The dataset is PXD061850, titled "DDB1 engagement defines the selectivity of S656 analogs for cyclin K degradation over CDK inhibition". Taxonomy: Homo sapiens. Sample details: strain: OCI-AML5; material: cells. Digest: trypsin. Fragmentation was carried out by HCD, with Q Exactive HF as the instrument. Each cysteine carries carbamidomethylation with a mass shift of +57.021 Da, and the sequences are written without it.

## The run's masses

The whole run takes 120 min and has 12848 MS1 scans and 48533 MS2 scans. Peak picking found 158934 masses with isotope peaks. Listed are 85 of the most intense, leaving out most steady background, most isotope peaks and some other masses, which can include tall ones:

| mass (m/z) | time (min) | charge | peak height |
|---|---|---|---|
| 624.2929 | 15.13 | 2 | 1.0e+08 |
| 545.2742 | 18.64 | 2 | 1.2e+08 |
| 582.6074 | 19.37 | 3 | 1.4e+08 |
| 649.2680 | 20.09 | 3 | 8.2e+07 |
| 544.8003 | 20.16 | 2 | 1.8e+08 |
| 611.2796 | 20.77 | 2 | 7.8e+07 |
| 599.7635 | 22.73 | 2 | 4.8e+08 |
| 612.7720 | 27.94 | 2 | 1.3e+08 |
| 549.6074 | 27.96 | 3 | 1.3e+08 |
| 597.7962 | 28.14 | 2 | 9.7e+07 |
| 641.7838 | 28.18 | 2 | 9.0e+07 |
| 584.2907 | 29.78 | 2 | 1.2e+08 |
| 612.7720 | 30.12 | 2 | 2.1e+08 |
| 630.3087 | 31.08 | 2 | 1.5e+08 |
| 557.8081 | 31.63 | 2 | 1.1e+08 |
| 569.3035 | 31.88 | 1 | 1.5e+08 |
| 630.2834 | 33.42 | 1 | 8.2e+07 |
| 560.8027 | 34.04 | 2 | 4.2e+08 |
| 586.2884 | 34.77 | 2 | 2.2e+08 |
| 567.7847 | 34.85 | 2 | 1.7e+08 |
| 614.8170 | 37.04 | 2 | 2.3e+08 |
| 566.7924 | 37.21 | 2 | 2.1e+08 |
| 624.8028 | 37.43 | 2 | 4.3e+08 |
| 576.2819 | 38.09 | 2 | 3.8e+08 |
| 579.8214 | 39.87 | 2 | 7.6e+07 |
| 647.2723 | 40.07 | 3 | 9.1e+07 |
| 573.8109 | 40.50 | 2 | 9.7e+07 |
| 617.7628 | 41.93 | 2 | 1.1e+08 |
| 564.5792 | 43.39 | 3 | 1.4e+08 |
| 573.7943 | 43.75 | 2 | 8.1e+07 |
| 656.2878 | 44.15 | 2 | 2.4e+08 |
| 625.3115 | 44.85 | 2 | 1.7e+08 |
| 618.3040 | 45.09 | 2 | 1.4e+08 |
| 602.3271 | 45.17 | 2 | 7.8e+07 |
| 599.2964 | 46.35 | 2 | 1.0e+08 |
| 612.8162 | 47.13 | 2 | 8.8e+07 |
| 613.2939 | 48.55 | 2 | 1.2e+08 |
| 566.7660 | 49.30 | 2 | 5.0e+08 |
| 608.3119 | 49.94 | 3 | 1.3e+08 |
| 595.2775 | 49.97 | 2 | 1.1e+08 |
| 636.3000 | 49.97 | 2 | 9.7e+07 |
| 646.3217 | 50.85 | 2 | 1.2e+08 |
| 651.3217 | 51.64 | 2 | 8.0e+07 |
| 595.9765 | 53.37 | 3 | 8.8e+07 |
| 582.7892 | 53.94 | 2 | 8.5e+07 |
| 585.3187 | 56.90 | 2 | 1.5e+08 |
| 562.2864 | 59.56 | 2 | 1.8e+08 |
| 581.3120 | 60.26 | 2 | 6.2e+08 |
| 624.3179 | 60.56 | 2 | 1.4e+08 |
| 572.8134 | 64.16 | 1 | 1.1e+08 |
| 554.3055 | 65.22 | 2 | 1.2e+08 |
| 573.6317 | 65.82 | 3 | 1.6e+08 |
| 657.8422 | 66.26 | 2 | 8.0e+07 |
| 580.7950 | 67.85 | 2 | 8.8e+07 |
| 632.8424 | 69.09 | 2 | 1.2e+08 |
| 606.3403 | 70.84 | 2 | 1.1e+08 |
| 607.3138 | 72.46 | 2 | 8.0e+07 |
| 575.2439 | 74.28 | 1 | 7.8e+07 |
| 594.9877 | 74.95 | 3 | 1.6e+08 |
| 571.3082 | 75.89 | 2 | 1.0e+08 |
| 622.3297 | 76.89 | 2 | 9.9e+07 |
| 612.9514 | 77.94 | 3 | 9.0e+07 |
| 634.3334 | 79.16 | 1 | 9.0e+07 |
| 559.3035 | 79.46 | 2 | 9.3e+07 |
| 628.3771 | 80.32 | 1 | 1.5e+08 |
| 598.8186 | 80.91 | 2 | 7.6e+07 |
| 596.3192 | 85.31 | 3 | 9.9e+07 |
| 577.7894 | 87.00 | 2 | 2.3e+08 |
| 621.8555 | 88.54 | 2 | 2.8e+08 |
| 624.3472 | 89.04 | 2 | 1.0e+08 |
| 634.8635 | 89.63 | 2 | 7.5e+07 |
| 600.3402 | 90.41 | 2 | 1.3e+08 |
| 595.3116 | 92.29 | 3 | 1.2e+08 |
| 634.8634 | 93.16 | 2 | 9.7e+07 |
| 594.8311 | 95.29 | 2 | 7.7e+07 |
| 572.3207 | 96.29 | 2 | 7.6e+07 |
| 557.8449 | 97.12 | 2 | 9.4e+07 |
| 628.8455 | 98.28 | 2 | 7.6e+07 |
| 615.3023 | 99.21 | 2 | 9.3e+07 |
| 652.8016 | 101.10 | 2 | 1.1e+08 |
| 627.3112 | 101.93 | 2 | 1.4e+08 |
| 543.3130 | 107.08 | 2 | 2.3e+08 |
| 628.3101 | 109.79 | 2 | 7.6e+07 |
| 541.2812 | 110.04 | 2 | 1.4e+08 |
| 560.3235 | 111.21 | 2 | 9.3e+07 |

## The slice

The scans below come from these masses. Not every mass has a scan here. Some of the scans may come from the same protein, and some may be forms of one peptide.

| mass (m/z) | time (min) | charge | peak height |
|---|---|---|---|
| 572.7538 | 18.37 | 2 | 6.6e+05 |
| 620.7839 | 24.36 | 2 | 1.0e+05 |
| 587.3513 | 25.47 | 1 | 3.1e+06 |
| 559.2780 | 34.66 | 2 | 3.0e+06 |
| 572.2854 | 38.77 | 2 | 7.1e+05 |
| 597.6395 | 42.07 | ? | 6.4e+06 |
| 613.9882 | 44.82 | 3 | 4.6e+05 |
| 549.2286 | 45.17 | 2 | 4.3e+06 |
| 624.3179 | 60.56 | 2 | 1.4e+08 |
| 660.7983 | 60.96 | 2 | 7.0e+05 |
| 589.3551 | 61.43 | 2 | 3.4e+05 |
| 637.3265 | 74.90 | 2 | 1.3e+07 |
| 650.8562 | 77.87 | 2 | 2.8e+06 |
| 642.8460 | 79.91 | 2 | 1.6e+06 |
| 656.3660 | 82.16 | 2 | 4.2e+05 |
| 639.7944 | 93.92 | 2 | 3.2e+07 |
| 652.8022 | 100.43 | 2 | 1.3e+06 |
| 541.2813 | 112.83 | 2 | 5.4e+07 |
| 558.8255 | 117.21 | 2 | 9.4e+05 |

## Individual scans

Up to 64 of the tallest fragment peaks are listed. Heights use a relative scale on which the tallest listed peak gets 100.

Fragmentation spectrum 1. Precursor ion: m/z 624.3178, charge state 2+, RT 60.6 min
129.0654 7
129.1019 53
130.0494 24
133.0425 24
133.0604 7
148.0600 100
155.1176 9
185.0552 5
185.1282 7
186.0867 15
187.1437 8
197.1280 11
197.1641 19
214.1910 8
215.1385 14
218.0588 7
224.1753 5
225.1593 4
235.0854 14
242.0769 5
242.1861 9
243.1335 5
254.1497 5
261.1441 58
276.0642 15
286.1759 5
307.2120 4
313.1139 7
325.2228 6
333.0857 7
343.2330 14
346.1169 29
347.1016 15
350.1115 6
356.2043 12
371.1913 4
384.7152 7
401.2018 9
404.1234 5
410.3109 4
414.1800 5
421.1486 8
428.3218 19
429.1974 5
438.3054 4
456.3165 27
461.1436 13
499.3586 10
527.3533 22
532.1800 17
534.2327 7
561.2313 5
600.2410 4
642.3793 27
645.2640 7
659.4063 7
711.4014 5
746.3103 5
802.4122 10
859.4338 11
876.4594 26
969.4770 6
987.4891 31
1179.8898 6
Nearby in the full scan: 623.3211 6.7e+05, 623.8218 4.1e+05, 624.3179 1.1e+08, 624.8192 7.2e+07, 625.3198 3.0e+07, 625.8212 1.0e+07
Ions assigned:
m/z 148.06: y1
m/z 261.14: y2
m/z 242.19: b2
m/z 343.23: b3
m/z 456.32: b4
m/z 527.35: b5
m/z 642.38: b6
m/z 802.41: b7
m/z 859.43: b8
m/z 987.49: b9
m/z 130.05: y1-H2O
m/z 243.13: y2-H2O
m/z 371.19: y3-H2O
m/z 429.20: y4-NH3
m/z 224.18: b2-H2O
m/z 225.16: b2-NH3
m/z 325.22: b3-H2O
m/z 438.31: b4-H2O
m/z 969.48: b9-H2O
m/z 214.19: a2
m/z 428.32: a4
m/z 499.36: a5
m/z 185.13: int. IA
m/z 186.09: int. GQ
m/z 187.14: int. IT-CO
m/z 197.13: int. IT-H2O
m/z 215.14: int. IT
m/z 218.06: int. CG
m/z 276.06: int. DC
m/z 286.18: int. TIA
m/z 333.09: int. DCG
m/z 346.12: int. CGQ
m/z 347.10: int. ADC
m/z 401.20: int. TIAD
m/z 404.12: int. ADCG
m/z 461.14: int. DCGQ
m/z 133.04: imm. C(cam)
Ranked matches:
1) KITIADCGQLE: 99%
Source protein: Peptidyl-prolyl cis-trans isomerase A (PPIA, P62937)

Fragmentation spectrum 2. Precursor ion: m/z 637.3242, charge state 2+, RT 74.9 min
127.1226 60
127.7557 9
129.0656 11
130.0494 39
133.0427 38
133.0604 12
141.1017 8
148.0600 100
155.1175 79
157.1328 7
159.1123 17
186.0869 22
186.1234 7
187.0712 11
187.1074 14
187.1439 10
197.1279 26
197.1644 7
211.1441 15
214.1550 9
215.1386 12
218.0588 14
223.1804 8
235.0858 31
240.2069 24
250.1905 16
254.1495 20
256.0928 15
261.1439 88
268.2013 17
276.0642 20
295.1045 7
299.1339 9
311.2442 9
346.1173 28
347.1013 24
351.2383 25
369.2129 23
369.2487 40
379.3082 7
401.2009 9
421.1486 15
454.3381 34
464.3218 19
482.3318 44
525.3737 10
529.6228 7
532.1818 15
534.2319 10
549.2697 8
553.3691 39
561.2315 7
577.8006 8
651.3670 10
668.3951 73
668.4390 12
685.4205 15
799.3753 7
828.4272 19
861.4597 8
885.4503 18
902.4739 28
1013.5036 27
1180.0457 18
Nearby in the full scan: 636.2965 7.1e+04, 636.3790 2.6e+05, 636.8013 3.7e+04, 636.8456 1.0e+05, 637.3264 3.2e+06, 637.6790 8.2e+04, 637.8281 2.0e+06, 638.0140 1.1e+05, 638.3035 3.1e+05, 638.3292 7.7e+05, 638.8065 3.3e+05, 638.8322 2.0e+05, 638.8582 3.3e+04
Against scan 1, this peptide measures about 26.01 Da heavier. Recurring here: scan 1's y1 and y2. Shifted by that mass: that scan's b2 to 268.20, b3 to 369.25, b4 to 482.33, b5 to 553.37, b6 to 668.40.
Ions assigned:
m/z 148.06: y1
m/z 261.14: y2
m/z 155.12: b1
m/z 268.20: b2
m/z 369.25: b3
m/z 482.33: b4
m/z 553.37: b5
m/z 668.40: b6
m/z 828.43: b7
m/z 885.45: b8
m/z 1013.50: b9
m/z 130.05: y1-H2O
m/z 250.19: b2-H2O
m/z 351.24: b3-H2O
m/z 464.32: b4-H2O
m/z 651.37: b6-NH3
m/z 127.12: a1
m/z 240.21: a2
m/z 454.34: a4
m/z 525.37: a5
m/z 186.09: int. GQ
m/z 187.07: int. AD
m/z 187.14: int. IT-CO
m/z 197.13: int. IT-H2O
m/z 215.14: int. IT
m/z 218.06: int. CG
m/z 276.06: int. DC
m/z 346.12: int. CGQ
m/z 347.10: int. ADC
m/z 401.20: int. TIAD
m/z 133.04: imm. C(cam)
Ranked matches:
1) (+26.02)-KITIADCGQLE: 90%
Source protein: Peptidyl-prolyl cis-trans isomerase A (PPIA, P62937)

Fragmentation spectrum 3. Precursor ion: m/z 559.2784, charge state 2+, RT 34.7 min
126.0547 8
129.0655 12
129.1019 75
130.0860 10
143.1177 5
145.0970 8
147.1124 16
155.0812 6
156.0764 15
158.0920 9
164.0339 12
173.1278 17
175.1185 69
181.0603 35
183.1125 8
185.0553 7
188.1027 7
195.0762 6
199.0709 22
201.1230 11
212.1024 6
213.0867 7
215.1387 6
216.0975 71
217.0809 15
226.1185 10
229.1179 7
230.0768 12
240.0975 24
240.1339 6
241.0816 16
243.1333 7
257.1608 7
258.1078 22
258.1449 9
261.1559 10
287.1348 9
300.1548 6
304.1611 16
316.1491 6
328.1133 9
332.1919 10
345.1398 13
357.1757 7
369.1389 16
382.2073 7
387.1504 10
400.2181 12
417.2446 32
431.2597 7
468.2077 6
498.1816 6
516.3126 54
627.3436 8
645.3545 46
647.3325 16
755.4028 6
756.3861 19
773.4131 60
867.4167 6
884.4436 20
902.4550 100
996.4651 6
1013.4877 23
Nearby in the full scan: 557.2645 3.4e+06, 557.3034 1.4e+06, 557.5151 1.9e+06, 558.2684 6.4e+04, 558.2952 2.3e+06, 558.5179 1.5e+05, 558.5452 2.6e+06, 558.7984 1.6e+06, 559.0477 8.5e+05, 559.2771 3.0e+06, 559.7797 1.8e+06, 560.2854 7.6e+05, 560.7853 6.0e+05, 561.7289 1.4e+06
Ions assigned:
m/z 175.12: y1
m/z 304.16: y2
m/z 417.24: y3
m/z 516.31: y4
m/z 645.35: y5
m/z 773.41: y6
m/z 902.46: y7
m/z 216.10: b2
m/z 345.14: b3
m/z 158.09: y1-NH3
m/z 287.13: y2-NH3
m/z 400.22: y3-NH3
m/z 627.34: y5-H2O
m/z 755.40: y6-H2O
m/z 756.39: y6-NH3
m/z 884.44: y7-H2O
m/z 1013.49: y8-NH3
m/z 199.07: b2-NH3
m/z 328.11: b3-NH3
m/z 188.10: a2
m/z 201.12: int. EV-CO
m/z 215.14: int. LE-CO
m/z 229.12: int. EV
m/z 240.10: int. QE-H2O
m/z 243.13: int. LE
m/z 258.11: int. QE
m/z 357.18: int. QEV
m/z 369.14: int. EQE-H2O
m/z 387.15: int. EQE
Ranked matches:
1) SQEQEVLER: 99%
Source protein: Apoptotic chromatin condensation inducer in the nucleus (ACIN1, Q9UKV3)

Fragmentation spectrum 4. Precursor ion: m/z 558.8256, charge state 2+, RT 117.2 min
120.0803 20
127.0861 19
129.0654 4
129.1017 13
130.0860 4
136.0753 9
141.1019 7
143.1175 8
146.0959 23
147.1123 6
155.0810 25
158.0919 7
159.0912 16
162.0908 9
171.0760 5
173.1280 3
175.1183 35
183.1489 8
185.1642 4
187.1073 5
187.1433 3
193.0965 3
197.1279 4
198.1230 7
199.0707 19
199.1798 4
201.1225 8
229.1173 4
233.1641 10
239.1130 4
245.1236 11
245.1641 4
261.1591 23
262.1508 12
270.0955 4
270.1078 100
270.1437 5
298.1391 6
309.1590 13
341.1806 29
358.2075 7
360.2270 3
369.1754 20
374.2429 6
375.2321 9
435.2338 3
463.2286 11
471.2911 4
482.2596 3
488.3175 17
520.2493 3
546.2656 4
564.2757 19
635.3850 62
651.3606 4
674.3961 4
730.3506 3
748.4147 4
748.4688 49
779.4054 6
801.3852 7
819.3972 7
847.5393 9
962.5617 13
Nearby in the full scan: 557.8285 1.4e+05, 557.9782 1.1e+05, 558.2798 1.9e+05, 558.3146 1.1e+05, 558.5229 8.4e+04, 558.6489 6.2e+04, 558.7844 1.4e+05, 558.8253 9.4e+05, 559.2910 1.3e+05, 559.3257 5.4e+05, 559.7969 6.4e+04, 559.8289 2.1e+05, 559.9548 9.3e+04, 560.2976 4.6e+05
Ions assigned:
m/z 175.12: y1
m/z 262.15: y2
m/z 375.23: y3
m/z 488.32: y4
m/z 635.39: y5
m/z 748.47: y6
m/z 847.54: y7
m/z 962.56: y8
m/z 155.08: b2
m/z 270.11: b3
m/z 369.18: b4
m/z 482.26: b5
m/z 158.09: y1-NH3
m/z 245.12: y2-NH3
m/z 358.21: y3-NH3
m/z 471.29: y4-NH3
m/z 127.09: a2
m/z 341.18: a4
m/z 173.13: int. LS-CO
m/z 201.12: int. LS
m/z 233.16: int. IF-CO
m/z 261.16: int. IF
m/z 360.23: int. VIF
m/z 374.24: int. IFL
m/z 120.08: imm. F
Ranked matches:
1) (+26.02)-AGDVIFLLSR: 90%
Source protein: Neutrophil cytosol factor 4 (NCF4, Q15080)

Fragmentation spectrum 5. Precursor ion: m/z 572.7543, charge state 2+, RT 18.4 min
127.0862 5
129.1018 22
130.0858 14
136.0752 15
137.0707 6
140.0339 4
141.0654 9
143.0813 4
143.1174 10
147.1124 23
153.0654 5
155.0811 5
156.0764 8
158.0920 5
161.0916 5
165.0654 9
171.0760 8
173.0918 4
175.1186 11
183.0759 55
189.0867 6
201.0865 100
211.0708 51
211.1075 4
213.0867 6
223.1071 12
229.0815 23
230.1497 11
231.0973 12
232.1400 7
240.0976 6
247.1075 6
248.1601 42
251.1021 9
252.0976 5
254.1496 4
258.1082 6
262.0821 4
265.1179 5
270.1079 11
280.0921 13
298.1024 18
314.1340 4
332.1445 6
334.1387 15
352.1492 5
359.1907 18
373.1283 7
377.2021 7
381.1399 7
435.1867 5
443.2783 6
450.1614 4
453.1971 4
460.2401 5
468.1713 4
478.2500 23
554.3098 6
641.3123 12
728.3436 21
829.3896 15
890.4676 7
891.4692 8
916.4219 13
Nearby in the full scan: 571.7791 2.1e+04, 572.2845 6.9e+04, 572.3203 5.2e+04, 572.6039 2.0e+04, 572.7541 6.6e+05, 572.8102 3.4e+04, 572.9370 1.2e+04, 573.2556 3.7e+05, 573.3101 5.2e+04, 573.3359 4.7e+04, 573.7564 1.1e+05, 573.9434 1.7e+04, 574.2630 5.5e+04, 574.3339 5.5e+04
Ions assigned:
m/z 147.11: y1
m/z 248.16: y2
m/z 377.20: y3
m/z 478.25: y4
m/z 641.31: y5
m/z 728.34: y6
m/z 829.39: y7
m/z 916.42: y8
m/z 229.08: b2
m/z 129.10: y1-H2O
m/z 130.09: y1-NH3
m/z 230.15: y2-H2O
m/z 359.19: y3-H2O
m/z 460.24: y4-H2O
m/z 211.07: b2-H2O
m/z 298.10: b3-H2O
m/z 201.09: a2
m/z 161.09: int. ST-CO
m/z 171.08: int. ST-H2O
m/z 189.09: int. ST
m/z 213.09: int. TE-H2O
m/z 223.11: int. SY-CO
m/z 231.10: int. TE
m/z 247.11: int. YT-H2O
m/z 251.10: int. SY
m/z 265.12: int. YT
m/z 314.13: int. TET-H2O
m/z 332.14: int. TET
m/z 334.14: int. TSY-H2O
m/z 352.15: int. TSY
m/z 453.20: int. TSYT
m/z 136.08: imm. Y
Ranked matches:
1) (+26.02)-DSSTSYTETK: 90%
Source protein: Apoptotic chromatin condensation inducer in the nucleus (ACIN1, Q9UKV3)

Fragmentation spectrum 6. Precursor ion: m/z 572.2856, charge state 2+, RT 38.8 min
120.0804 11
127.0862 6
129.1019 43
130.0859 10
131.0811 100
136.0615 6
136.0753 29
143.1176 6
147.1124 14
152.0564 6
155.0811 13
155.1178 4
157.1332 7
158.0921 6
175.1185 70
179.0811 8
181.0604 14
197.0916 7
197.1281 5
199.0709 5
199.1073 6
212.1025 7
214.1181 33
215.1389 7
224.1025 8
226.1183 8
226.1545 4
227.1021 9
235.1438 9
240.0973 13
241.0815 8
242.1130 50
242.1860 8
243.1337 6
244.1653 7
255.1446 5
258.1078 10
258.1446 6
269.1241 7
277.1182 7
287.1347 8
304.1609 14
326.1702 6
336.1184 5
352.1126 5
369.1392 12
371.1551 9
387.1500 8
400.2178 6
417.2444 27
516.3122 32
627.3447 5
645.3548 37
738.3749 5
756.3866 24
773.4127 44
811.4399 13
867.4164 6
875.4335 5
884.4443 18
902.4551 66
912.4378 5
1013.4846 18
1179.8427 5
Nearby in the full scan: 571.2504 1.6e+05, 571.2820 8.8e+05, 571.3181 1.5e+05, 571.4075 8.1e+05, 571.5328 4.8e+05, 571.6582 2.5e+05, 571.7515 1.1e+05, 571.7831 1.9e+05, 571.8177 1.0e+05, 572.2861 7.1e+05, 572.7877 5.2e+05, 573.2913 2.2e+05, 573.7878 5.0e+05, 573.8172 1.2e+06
Against scan 3, this peptide measures about 26.01 Da heavier. Recurring here: scan 3's y1, y2, y3, y4, y5, y6 and y7. Moved by the same mass: scan 3's b2 to 242.11, b3 to 371.16.
Ions assigned:
m/z 175.12: y1
m/z 304.16: y2
m/z 417.24: y3
m/z 516.31: y4
m/z 645.35: y5
m/z 773.41: y6
m/z 902.46: y7
m/z 242.11: b2
m/z 371.16: b3
m/z 158.09: y1-NH3
m/z 287.13: y2-NH3
m/z 400.22: y3-NH3
m/z 627.34: y5-H2O
m/z 756.39: y6-NH3
m/z 884.44: y7-H2O
m/z 1013.48: y8-NH3
m/z 224.10: b2-H2O
m/z 214.12: a2
m/z 215.14: int. LE-CO
m/z 240.10: int. QE-H2O
m/z 243.13: int. LE
m/z 258.11: int. QE
m/z 369.14: int. EQE-H2O
m/z 387.15: int. EQE
Ranked matches:
1) (+26.02)-SQEQEVLER: 90%
Source protein: Apoptotic chromatin condensation inducer in the nucleus (ACIN1, Q9UKV3)

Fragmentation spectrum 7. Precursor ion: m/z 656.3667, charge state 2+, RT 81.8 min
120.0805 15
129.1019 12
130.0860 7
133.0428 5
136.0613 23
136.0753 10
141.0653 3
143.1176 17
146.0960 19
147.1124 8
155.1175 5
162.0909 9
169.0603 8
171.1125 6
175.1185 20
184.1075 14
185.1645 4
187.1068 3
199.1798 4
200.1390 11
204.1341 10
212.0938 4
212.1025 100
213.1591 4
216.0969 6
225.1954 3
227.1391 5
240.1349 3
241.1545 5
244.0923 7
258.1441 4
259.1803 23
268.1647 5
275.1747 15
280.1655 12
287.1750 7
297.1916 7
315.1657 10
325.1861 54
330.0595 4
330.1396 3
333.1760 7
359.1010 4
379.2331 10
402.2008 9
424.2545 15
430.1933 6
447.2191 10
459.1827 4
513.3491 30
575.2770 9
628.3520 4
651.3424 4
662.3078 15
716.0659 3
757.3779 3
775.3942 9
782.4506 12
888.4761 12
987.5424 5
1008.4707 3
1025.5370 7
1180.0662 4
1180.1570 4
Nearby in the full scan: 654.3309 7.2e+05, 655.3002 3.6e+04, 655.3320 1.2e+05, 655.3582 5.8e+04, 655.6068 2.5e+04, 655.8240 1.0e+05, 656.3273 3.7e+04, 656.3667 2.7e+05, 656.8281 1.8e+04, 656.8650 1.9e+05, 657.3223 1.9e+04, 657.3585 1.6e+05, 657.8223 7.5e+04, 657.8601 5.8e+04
Ions assigned:
m/z 147.11: y1
m/z 204.13: y2
m/z 333.18: y3
m/z 447.22: y4
m/z 575.28: y6
m/z 662.31: y7
m/z 775.39: y8
m/z 888.48: y9
m/z 987.54: y10
m/z 212.10: b2
m/z 325.19: b3
m/z 424.25: b4
m/z 129.10: y1-H2O
m/z 130.09: y1-NH3
m/z 187.11: y2-NH3
m/z 315.17: y3-H2O
m/z 430.19: y4-NH3
m/z 757.38: y8-H2O
m/z 184.11: a2
m/z 297.19: a3
m/z 185.16: int. LV-CO
m/z 213.16: int. LV
m/z 216.10: int. SGA
m/z 240.13: int. LSG-H2O
m/z 244.09: int. NE
m/z 258.14: int. LSG
m/z 330.14: int. SGAN
Ranked matches:
1) (+26.02)-ANLVLLSGANEGK: 90%
Source protein: Nardilysin (NRDC, O43847)

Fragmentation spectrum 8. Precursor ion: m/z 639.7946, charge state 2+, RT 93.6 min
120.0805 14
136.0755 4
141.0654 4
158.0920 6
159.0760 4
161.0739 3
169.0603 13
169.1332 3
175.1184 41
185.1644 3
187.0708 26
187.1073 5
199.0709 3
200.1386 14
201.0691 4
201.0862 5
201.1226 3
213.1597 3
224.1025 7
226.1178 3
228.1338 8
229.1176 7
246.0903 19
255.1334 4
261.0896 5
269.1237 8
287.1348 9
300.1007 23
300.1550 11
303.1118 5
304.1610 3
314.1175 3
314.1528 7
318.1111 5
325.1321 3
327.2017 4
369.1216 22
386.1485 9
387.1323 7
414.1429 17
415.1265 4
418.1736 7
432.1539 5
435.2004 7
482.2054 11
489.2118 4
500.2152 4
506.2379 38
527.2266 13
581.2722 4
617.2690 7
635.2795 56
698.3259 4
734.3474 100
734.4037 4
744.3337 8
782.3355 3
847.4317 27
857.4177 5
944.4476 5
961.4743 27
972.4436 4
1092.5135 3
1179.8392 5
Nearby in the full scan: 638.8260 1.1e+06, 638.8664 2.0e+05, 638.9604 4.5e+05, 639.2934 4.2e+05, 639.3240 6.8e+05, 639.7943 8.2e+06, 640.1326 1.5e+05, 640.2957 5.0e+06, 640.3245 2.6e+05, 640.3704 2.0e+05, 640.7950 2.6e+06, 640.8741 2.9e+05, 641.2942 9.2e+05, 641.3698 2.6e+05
Ions assigned:
m/z 175.12: y1
m/z 304.16: y2
m/z 435.20: y3
m/z 506.24: y4
m/z 635.28: y5
m/z 734.35: y6
m/z 847.43: y7
m/z 961.47: y8
m/z 1092.51: y9
m/z 187.07: b2
m/z 318.11: b3
m/z 432.15: b4
m/z 158.09: y1-NH3
m/z 287.13: y2-NH3
m/z 418.17: y3-NH3
m/z 489.21: y4-NH3
m/z 617.27: y5-H2O
m/z 944.45: y8-NH3
m/z 169.06: b2-H2O
m/z 300.10: b3-H2O
m/z 414.14: b4-H2O
m/z 415.13: b4-NH3
m/z 527.23: b5-H2O
m/z 159.08: a2
m/z 185.16: int. IV-CO
m/z 200.14: int. NI-CO
m/z 201.09: int. EA
m/z 201.12: int. VE-CO
m/z 213.16: int. IV
m/z 228.13: int. NI
m/z 229.12: int. VE
m/z 246.09: int. MN
m/z 261.09: int. ME
m/z 300.16: int. VEA
m/z 303.11: int. GMN
m/z 327.20: int. NIV
Ranked matches:
1) EGMNIVEAMER: 99%
Source protein: Peptidyl-prolyl cis-trans isomerase A (PPIA, P62937)

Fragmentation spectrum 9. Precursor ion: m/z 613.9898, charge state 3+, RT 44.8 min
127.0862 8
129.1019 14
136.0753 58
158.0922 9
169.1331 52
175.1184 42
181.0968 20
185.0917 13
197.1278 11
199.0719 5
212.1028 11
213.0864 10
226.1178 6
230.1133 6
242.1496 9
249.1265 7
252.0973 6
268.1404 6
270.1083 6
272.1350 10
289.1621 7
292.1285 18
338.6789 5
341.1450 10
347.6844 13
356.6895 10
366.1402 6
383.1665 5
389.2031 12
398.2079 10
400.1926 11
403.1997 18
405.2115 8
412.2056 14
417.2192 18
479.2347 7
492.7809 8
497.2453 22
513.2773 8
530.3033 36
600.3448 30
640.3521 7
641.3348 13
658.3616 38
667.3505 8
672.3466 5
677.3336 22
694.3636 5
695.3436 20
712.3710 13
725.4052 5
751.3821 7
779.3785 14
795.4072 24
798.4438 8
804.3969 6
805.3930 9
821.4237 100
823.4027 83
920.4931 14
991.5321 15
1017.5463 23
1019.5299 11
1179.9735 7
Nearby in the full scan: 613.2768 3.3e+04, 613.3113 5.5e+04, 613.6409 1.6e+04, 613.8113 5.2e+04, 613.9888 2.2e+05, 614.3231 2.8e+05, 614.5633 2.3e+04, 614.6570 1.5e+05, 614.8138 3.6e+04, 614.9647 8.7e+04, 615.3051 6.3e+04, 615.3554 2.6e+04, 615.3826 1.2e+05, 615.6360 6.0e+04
Ions assigned:
m/z 175.12: y1
m/z 289.16: y2
m/z 417.22: y3
m/z 530.30: y4
m/z 658.36: y5
m/z 821.42: y6
m/z 920.49: y7
m/z 1017.55: y8
m/z 213.09: b2
m/z 341.15: b3
m/z 497.25: b4
m/z 249.13: b4++
m/z 695.34: b6
m/z 823.40: b7
m/z 412.21: b7++
m/z 1019.53: b9
m/z 712.37: b12++
m/z 158.09: y1-NH3
m/z 272.14: y2-NH3
m/z 400.19: y3-NH3
m/z 513.28: y4-NH3
m/z 641.33: y5-NH3
m/z 804.40: y6-NH3
m/z 479.23: b4-H2O
m/z 677.33: b6-H2O
m/z 805.39: b7-H2O
m/z 403.20: b7-H2O++
m/z 185.09: a2
m/z 667.35: a6
m/z 795.41: a7
m/z 991.53: a9
m/z 169.13: int. PV-CO
m/z 197.13: int. PV
m/z 212.10: int. TQ-H2O
m/z 226.12: int. QP
m/z 230.11: int. TQ
m/z 242.15: int. QI
m/z 292.13: int. YQ
m/z 405.21: int. YQI
m/z 136.08: imm. Y
Ranked matches:
1) (+26.02)-EGQRPTQPVYQIQNR: 85%
2) something unlisted: 15%
Source protein: Nonsense-mediated mRNA decay factor SMG9 (SMG9, Q9H0W8)

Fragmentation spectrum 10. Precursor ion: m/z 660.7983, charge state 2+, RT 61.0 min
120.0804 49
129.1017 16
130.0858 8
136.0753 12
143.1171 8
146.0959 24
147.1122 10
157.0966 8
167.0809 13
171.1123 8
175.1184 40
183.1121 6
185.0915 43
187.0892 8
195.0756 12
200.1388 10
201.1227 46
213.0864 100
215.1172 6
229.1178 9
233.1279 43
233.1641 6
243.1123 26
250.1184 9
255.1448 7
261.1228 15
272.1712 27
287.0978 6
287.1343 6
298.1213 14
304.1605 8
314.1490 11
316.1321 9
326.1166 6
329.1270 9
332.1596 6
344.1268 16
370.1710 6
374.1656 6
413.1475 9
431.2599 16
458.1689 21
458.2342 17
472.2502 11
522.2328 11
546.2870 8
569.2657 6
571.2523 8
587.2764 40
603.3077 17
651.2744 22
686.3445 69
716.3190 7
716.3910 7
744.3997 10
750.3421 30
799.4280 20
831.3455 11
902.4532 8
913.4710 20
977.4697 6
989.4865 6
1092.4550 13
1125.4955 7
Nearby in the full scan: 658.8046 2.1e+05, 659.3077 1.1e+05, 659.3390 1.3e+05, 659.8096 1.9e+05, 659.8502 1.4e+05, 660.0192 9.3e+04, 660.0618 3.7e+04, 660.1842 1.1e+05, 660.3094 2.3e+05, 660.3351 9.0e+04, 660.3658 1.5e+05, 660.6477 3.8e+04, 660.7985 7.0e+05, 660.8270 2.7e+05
Ions assigned:
m/z 175.12: y1
m/z 304.16: y2
m/z 522.23: y4
m/z 651.27: y5
m/z 750.34: y6
m/z 977.47: y8
m/z 213.09: b2
m/z 344.13: b3
m/z 458.17: b4
m/z 571.25: b5
m/z 287.13: y2-NH3
m/z 458.23: y4-CH4SO
m/z 587.28: y5-CH4SO
m/z 686.34: y6-CH4SO
m/z 799.43: y7-CH4SO
m/z 913.47: y8-CH4SO
m/z 195.08: b2-H2O
m/z 326.12: b3-H2O
m/z 185.09: a2
m/z 316.13: a3
Ranked matches:
1) (+26.02)-EGMNIVEAM(+15.99)ER: 90%
Source protein: Peptidyl-prolyl cis-trans isomerase A (PPIA, P62937)

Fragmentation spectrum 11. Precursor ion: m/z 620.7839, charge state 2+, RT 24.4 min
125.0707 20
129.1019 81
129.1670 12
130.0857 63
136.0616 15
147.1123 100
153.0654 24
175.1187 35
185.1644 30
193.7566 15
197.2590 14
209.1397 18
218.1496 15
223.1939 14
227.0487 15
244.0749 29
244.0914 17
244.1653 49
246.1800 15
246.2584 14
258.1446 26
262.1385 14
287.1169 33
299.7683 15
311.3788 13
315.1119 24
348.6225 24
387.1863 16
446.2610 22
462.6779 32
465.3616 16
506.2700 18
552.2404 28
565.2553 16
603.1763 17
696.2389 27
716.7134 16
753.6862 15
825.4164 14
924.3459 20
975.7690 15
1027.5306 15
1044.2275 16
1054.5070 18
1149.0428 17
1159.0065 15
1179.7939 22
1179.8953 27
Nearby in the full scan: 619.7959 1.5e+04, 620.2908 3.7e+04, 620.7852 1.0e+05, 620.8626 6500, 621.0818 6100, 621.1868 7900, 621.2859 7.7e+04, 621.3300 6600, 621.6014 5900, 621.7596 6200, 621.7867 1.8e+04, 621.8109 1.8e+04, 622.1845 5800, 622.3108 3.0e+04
Ions assigned:
m/z 147.11: y1
m/z 246.18: y2
m/z 446.26: y4
m/z 1054.51: y10
m/z 244.07: b2
m/z 315.11: b3
m/z 696.24: b6
m/z 348.62: b6++
m/z 924.35: b8
m/z 462.68: b8++
m/z 129.10: y1-H2O
m/z 130.09: y1-NH3
m/z 287.12: a3
Ranked matches:
1) (+26.02)-CGAEDHVEAVK: 90%
Source protein: Alanyl-tRNA editing protein Aarsd1 (AARSD1, Q9BTE6)

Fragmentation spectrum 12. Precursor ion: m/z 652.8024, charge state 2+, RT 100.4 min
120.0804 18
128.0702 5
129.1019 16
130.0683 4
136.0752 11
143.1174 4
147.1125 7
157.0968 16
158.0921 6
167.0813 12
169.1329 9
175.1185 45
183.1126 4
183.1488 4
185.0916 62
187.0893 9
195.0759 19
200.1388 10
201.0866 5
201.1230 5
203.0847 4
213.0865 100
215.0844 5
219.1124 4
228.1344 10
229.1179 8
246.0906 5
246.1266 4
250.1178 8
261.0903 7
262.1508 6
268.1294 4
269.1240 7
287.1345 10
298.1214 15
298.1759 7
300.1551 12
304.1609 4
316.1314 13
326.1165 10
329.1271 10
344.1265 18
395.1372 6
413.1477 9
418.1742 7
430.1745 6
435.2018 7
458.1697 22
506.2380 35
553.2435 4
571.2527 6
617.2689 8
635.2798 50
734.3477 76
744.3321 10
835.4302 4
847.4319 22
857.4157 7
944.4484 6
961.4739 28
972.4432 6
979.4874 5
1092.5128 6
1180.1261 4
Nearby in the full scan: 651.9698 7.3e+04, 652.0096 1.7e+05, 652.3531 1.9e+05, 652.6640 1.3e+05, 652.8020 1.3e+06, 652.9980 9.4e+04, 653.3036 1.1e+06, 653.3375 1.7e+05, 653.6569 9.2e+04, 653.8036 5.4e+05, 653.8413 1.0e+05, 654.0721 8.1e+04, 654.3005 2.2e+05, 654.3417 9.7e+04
Relative to scan 10, this peptide measures about 15.99 Da lighter. Shared peaks include scan 10's b2, b3, b4, b5, y1 and y2. Moved by the same mass: that scan's y4 to 506.24, y5 to 635.28, y6 to 734.35, y8 to 961.47.
Ions assigned:
m/z 175.12: y1
m/z 304.16: y2
m/z 435.20: y3
m/z 506.24: y4
m/z 635.28: y5
m/z 734.35: y6
m/z 847.43: y7
m/z 961.47: y8
m/z 1092.51: y9
m/z 213.09: b2
m/z 344.13: b3
m/z 458.17: b4
m/z 571.25: b5
m/z 158.09: y1-NH3
m/z 287.13: y2-NH3
m/z 418.17: y3-NH3
m/z 617.27: y5-H2O
m/z 944.45: y8-NH3
m/z 195.08: b2-H2O
m/z 326.12: b3-H2O
m/z 553.24: b5-H2O
m/z 128.07: a1
m/z 185.09: a2
m/z 316.13: a3
m/z 430.17: a4
m/z 200.14: int. NI-CO
m/z 201.09: int. EA
m/z 201.12: int. VE-CO
m/z 203.08: int. AM
m/z 228.13: int. NI
m/z 229.12: int. VE
m/z 246.09: int. MN
m/z 261.09: int. ME
m/z 300.16: int. VEA
Ranked matches:
1) (+26.02)-EGMNIVEAMER: 90%
Source protein: Peptidyl-prolyl cis-trans isomerase A (PPIA, P62937)

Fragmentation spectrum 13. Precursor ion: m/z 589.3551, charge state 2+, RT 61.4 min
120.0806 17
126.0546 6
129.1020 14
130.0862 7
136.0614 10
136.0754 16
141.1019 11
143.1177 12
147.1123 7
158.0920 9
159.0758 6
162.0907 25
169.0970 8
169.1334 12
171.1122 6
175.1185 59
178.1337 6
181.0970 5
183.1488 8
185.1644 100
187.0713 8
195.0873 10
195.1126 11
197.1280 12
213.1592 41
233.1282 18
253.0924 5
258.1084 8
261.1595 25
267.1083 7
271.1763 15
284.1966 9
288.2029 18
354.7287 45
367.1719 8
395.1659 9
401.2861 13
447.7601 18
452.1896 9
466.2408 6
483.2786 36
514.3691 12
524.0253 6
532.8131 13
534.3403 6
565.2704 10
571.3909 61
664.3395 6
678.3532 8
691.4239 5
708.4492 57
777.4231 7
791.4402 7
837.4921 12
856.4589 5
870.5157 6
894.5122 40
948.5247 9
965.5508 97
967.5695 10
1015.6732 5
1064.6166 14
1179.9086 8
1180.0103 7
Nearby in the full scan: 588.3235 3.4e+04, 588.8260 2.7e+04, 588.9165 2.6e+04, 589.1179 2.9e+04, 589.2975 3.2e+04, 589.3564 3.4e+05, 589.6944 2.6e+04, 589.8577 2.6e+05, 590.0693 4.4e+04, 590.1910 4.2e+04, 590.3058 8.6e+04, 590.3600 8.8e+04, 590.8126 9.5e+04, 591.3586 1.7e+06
Ions assigned:
m/z 175.12: y1
m/z 288.20: y2
m/z 401.29: y3
m/z 514.37: y4
m/z 571.39: y5
m/z 708.45: y6
m/z 354.73: y6++
m/z 837.49: y7
m/z 894.51: y8
m/z 447.76: y8++
m/z 965.55: y9
m/z 483.28: y9++
m/z 1064.62: y10
m/z 532.81: y10++
m/z 213.16: b2
m/z 284.20: b3
m/z 664.34: b7
m/z 777.42: b8
m/z 158.09: y1-NH3
m/z 271.18: y2-NH3
m/z 691.42: y6-NH3
m/z 948.52: y9-NH3
m/z 185.16: a2
m/z 143.12: int. VA-CO
m/z 159.08: int. GE-CO
m/z 171.11: int. VA
m/z 187.07: int. GE
m/z 195.09: int. HG
m/z 258.11: int. AGE
m/z 267.11: int. EH
m/z 395.17: int. AGEH
Ranked matches:
1) LVAGEHGLIIR: 99%
Source protein: Nardilysin (NRDC, O43847)

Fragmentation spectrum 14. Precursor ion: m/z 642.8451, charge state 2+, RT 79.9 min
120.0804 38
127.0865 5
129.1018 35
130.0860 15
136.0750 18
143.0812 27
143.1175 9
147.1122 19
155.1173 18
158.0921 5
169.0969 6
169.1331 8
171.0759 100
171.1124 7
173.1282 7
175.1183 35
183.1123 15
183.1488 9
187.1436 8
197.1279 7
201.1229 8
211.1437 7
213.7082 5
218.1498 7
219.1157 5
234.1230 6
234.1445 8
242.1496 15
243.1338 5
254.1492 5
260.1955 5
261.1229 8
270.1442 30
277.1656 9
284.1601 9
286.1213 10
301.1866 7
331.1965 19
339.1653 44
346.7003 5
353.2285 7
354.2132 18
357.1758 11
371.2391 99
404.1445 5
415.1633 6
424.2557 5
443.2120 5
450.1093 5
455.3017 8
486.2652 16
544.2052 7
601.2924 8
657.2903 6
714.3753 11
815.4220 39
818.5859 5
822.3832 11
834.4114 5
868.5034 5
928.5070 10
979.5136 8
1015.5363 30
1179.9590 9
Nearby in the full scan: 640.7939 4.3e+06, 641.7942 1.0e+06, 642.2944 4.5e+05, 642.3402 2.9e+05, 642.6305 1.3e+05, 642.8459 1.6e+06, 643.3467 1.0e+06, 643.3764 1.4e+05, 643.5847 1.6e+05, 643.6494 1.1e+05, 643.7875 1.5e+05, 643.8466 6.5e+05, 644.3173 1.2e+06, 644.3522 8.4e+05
Ions assigned:
m/z 175.12: y1
m/z 371.24: y3
m/z 486.27: y4
m/z 601.29: y5
m/z 714.38: y6
m/z 815.42: y7
m/z 928.51: y8
m/z 1015.54: y9
m/z 171.08: b2
m/z 270.14: b3
m/z 357.18: b4
m/z 158.09: y1-NH3
m/z 353.23: y3-H2O
m/z 354.21: y3-NH3
m/z 339.17: b4-H2O
m/z 143.08: a2
m/z 242.15: a3
m/z 169.13: int. PV-CO
m/z 173.13: int. SI-CO
m/z 183.11: int. SI-H2O
m/z 197.13: int. PV
m/z 201.12: int. SI
Ranked matches:
1) (+26.02)-SGVSITIDDPVR: 85%
2) something unlisted: 15%
Source protein: Apoptotic chromatin condensation inducer in the nucleus (ACIN1, Q9UKV3)

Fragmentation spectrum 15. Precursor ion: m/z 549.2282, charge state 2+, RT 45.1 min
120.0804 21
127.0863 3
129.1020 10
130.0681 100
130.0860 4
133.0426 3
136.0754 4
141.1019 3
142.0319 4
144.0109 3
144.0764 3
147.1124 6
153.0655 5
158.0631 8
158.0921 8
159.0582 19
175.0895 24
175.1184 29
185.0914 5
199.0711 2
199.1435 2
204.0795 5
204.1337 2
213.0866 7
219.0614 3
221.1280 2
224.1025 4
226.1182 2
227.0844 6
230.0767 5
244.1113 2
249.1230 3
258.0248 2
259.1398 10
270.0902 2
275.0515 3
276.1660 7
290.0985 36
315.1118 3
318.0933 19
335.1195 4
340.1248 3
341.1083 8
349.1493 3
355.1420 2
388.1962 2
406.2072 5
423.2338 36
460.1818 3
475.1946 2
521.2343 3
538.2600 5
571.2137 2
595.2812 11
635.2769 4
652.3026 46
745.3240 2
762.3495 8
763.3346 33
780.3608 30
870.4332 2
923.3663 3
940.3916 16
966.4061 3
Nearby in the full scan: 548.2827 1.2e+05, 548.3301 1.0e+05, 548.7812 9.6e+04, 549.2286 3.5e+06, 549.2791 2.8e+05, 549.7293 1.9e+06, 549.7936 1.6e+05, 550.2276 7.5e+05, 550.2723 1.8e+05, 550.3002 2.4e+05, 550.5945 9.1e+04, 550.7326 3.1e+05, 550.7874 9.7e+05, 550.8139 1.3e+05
Ions assigned:
m/z 175.12: y1
m/z 276.17: y2
m/z 423.23: y3
m/z 538.26: y4
m/z 595.28: y5
m/z 652.30: y6
m/z 780.36: y7
m/z 940.39: y8
m/z 158.06: b1
m/z 318.09: b2
m/z 158.09: y1-NH3
m/z 259.14: y2-NH3
m/z 406.21: y3-NH3
m/z 521.23: y4-NH3
m/z 635.28: y6-NH3
m/z 762.35: y7-H2O
m/z 763.33: y7-NH3
m/z 923.37: y8-NH3
m/z 130.07: a1
m/z 290.10: a2
m/z 221.13: int. FT-CO
m/z 230.08: int. GGD
m/z 249.12: int. FT
m/z 120.08: imm. F
m/z 133.04: imm. C(cam)
Ranked matches:
1) (+26.02)-MCQGGDFTR: 90%
Source protein: Peptidyl-prolyl cis-trans isomerase A (PPIA, P62937) (or a close relative)

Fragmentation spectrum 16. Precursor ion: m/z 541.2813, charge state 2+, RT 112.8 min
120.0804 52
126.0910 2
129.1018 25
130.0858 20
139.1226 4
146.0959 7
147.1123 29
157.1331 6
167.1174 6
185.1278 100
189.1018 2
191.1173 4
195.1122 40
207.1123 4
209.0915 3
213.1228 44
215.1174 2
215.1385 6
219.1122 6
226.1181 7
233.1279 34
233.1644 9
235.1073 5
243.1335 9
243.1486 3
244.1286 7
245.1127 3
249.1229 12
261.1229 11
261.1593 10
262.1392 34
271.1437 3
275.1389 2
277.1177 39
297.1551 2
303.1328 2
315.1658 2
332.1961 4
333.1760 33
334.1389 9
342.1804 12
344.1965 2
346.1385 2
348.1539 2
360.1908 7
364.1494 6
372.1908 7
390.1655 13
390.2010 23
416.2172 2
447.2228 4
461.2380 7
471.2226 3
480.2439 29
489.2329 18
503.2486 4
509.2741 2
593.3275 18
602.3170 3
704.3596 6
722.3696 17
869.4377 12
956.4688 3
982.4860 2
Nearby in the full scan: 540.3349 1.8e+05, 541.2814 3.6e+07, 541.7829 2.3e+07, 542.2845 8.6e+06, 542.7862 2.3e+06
Ions assigned:
m/z 147.11: y1
m/z 262.14: y2
m/z 333.18: y3
m/z 480.24: y4
m/z 593.33: y5
m/z 722.37: y6
m/z 869.44: y7
m/z 956.47: y8
m/z 126.09: b1
m/z 213.12: b2
m/z 360.19: b3
m/z 489.23: b4
m/z 602.32: b5
m/z 129.10: y1-H2O
m/z 130.09: y1-NH3
m/z 244.13: y2-H2O
m/z 245.11: y2-NH3
m/z 315.17: y3-H2O
m/z 704.36: y6-H2O
m/z 195.11: b2-H2O
m/z 342.18: b3-H2O
m/z 471.22: b4-H2O
m/z 185.13: a2
m/z 332.20: a3
m/z 461.24: a4
m/z 191.12: int. FA-CO
m/z 207.11: int. SF-CO
m/z 215.14: int. EL-CO
m/z 219.11: int. FA
m/z 233.16: int. LF-CO
m/z 235.11: int. SF
m/z 243.13: int. EL
m/z 249.12: int. FE-CO
m/z 261.16: int. LF
m/z 277.12: int. FE
m/z 334.14: int. FAD
m/z 346.14: int. SFE-H2O
m/z 364.15: int. SFE
m/z 372.19: int. FEL-H2O
m/z 390.20: int. FEL
m/z 447.22: int. LFAD
m/z 120.08: imm. F
Ranked matches:
1) (+26.02)-VSFELFADK: 90%
Source protein: Peptidyl-prolyl cis-trans isomerase A (PPIA, P62937)

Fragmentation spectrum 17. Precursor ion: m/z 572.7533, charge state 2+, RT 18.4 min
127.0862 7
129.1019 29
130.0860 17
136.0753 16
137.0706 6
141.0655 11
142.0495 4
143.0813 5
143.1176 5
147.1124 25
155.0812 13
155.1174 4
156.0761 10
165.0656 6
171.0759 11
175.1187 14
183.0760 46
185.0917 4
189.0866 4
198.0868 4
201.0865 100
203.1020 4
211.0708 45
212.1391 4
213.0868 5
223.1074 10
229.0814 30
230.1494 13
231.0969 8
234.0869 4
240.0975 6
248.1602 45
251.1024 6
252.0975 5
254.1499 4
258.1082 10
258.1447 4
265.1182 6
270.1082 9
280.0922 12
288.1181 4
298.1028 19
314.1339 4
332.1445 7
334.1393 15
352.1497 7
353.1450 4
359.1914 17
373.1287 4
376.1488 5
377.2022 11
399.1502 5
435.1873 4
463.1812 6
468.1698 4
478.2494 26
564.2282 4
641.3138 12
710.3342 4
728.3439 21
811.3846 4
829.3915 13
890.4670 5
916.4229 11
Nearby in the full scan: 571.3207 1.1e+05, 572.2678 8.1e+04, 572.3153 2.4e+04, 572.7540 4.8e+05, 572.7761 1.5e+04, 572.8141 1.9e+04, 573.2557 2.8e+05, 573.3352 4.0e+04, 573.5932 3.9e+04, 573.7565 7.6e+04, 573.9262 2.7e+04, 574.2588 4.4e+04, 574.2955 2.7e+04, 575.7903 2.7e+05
Same precursor as scan 5 and at about the same time. The peaks in common include that scan's y1, y2, y3, y4, y5, y6, y7 and y8.
Ions assigned:
m/z 147.11: y1
m/z 248.16: y2
m/z 377.20: y3
m/z 478.25: y4
m/z 641.31: y5
m/z 728.34: y6
m/z 829.39: y7
m/z 916.42: y8
m/z 142.05: b1
m/z 229.08: b2
m/z 129.10: y1-H2O
m/z 130.09: y1-NH3
m/z 230.15: y2-H2O
m/z 359.19: y3-H2O
m/z 710.33: y6-H2O
m/z 811.38: y7-H2O
m/z 211.07: b2-H2O
m/z 298.10: b3-H2O
m/z 399.15: b4-H2O
m/z 201.09: a2
m/z 288.12: a3
m/z 171.08: int. ST-H2O
m/z 189.09: int. ST
m/z 203.10: int. TE-CO
m/z 213.09: int. TE-H2O
m/z 223.11: int. SY-CO
m/z 231.10: int. TE
m/z 251.10: int. SY
m/z 265.12: int. YT
m/z 314.13: int. TET-H2O
m/z 332.14: int. TET
m/z 334.14: int. TSY-H2O
m/z 352.15: int. TSY
m/z 136.08: imm. Y
Ranked matches:
1) (+26.02)-DSSTSYTETK: 90%
Source protein: Apoptotic chromatin condensation inducer in the nucleus (ACIN1, Q9UKV3)

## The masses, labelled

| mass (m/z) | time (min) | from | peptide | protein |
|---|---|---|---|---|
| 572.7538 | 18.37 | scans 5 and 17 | (+26.02)-DSSTSYTETK | ACIN1 |
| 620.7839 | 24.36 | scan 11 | (+26.02)-CGAEDHVEAVK | AARSD1 |
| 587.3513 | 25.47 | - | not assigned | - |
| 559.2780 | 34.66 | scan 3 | SQEQEVLER | ACIN1 |
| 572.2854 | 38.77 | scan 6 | (+26.02)-SQEQEVLER | ACIN1 |
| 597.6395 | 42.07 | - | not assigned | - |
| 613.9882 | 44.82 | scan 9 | (+26.02)-EGQRPTQPVYQIQNR | SMG9 |
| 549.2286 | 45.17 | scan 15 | (+26.02)-MCQGGDFTR | PPIA (or a close relative) |
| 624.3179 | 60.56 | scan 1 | KITIADCGQLE | PPIA |
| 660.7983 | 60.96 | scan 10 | (+26.02)-EGMNIVEAM(+15.99)ER | PPIA |
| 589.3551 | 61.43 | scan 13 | LVAGEHGLIIR | NRDC |
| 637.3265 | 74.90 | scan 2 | (+26.02)-KITIADCGQLE | PPIA |
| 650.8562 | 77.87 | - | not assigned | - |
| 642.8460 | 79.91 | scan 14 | (+26.02)-SGVSITIDDPVR | ACIN1 |
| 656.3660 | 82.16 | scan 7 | (+26.02)-ANLVLLSGANEGK | NRDC |
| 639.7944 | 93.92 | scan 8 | EGMNIVEAMER | PPIA |
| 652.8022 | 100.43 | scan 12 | (+26.02)-EGMNIVEAMER | PPIA |
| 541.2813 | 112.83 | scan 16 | (+26.02)-VSFELFADK | PPIA |
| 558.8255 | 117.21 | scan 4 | (+26.02)-AGDVIFLLSR | NCF4 |

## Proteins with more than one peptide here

- Scans 1, 2, 8, 10, 12, 15 and 16: 4 peptides of Peptidyl-prolyl cis-trans isomerase A (PPIA, P62937). These scans cover residues 20-28, 61-69, 134-144 and 155-165 of its 165 residues. 1 of the peptides could also come from a close relative.
- Scans 3, 5, 6, 14 and 17: 3 peptides of Apoptotic chromatin condensation inducer in the nucleus (ACIN1, Q9UKV3). These scans cover residues 328-336, 663-672 and 987-998 of its 1341 residues.
- Scans 7 and 13: 2 peptides of Nardilysin (NRDC, O43847). These scans cover residues 607-619 and 752-762 of its 1151 residues.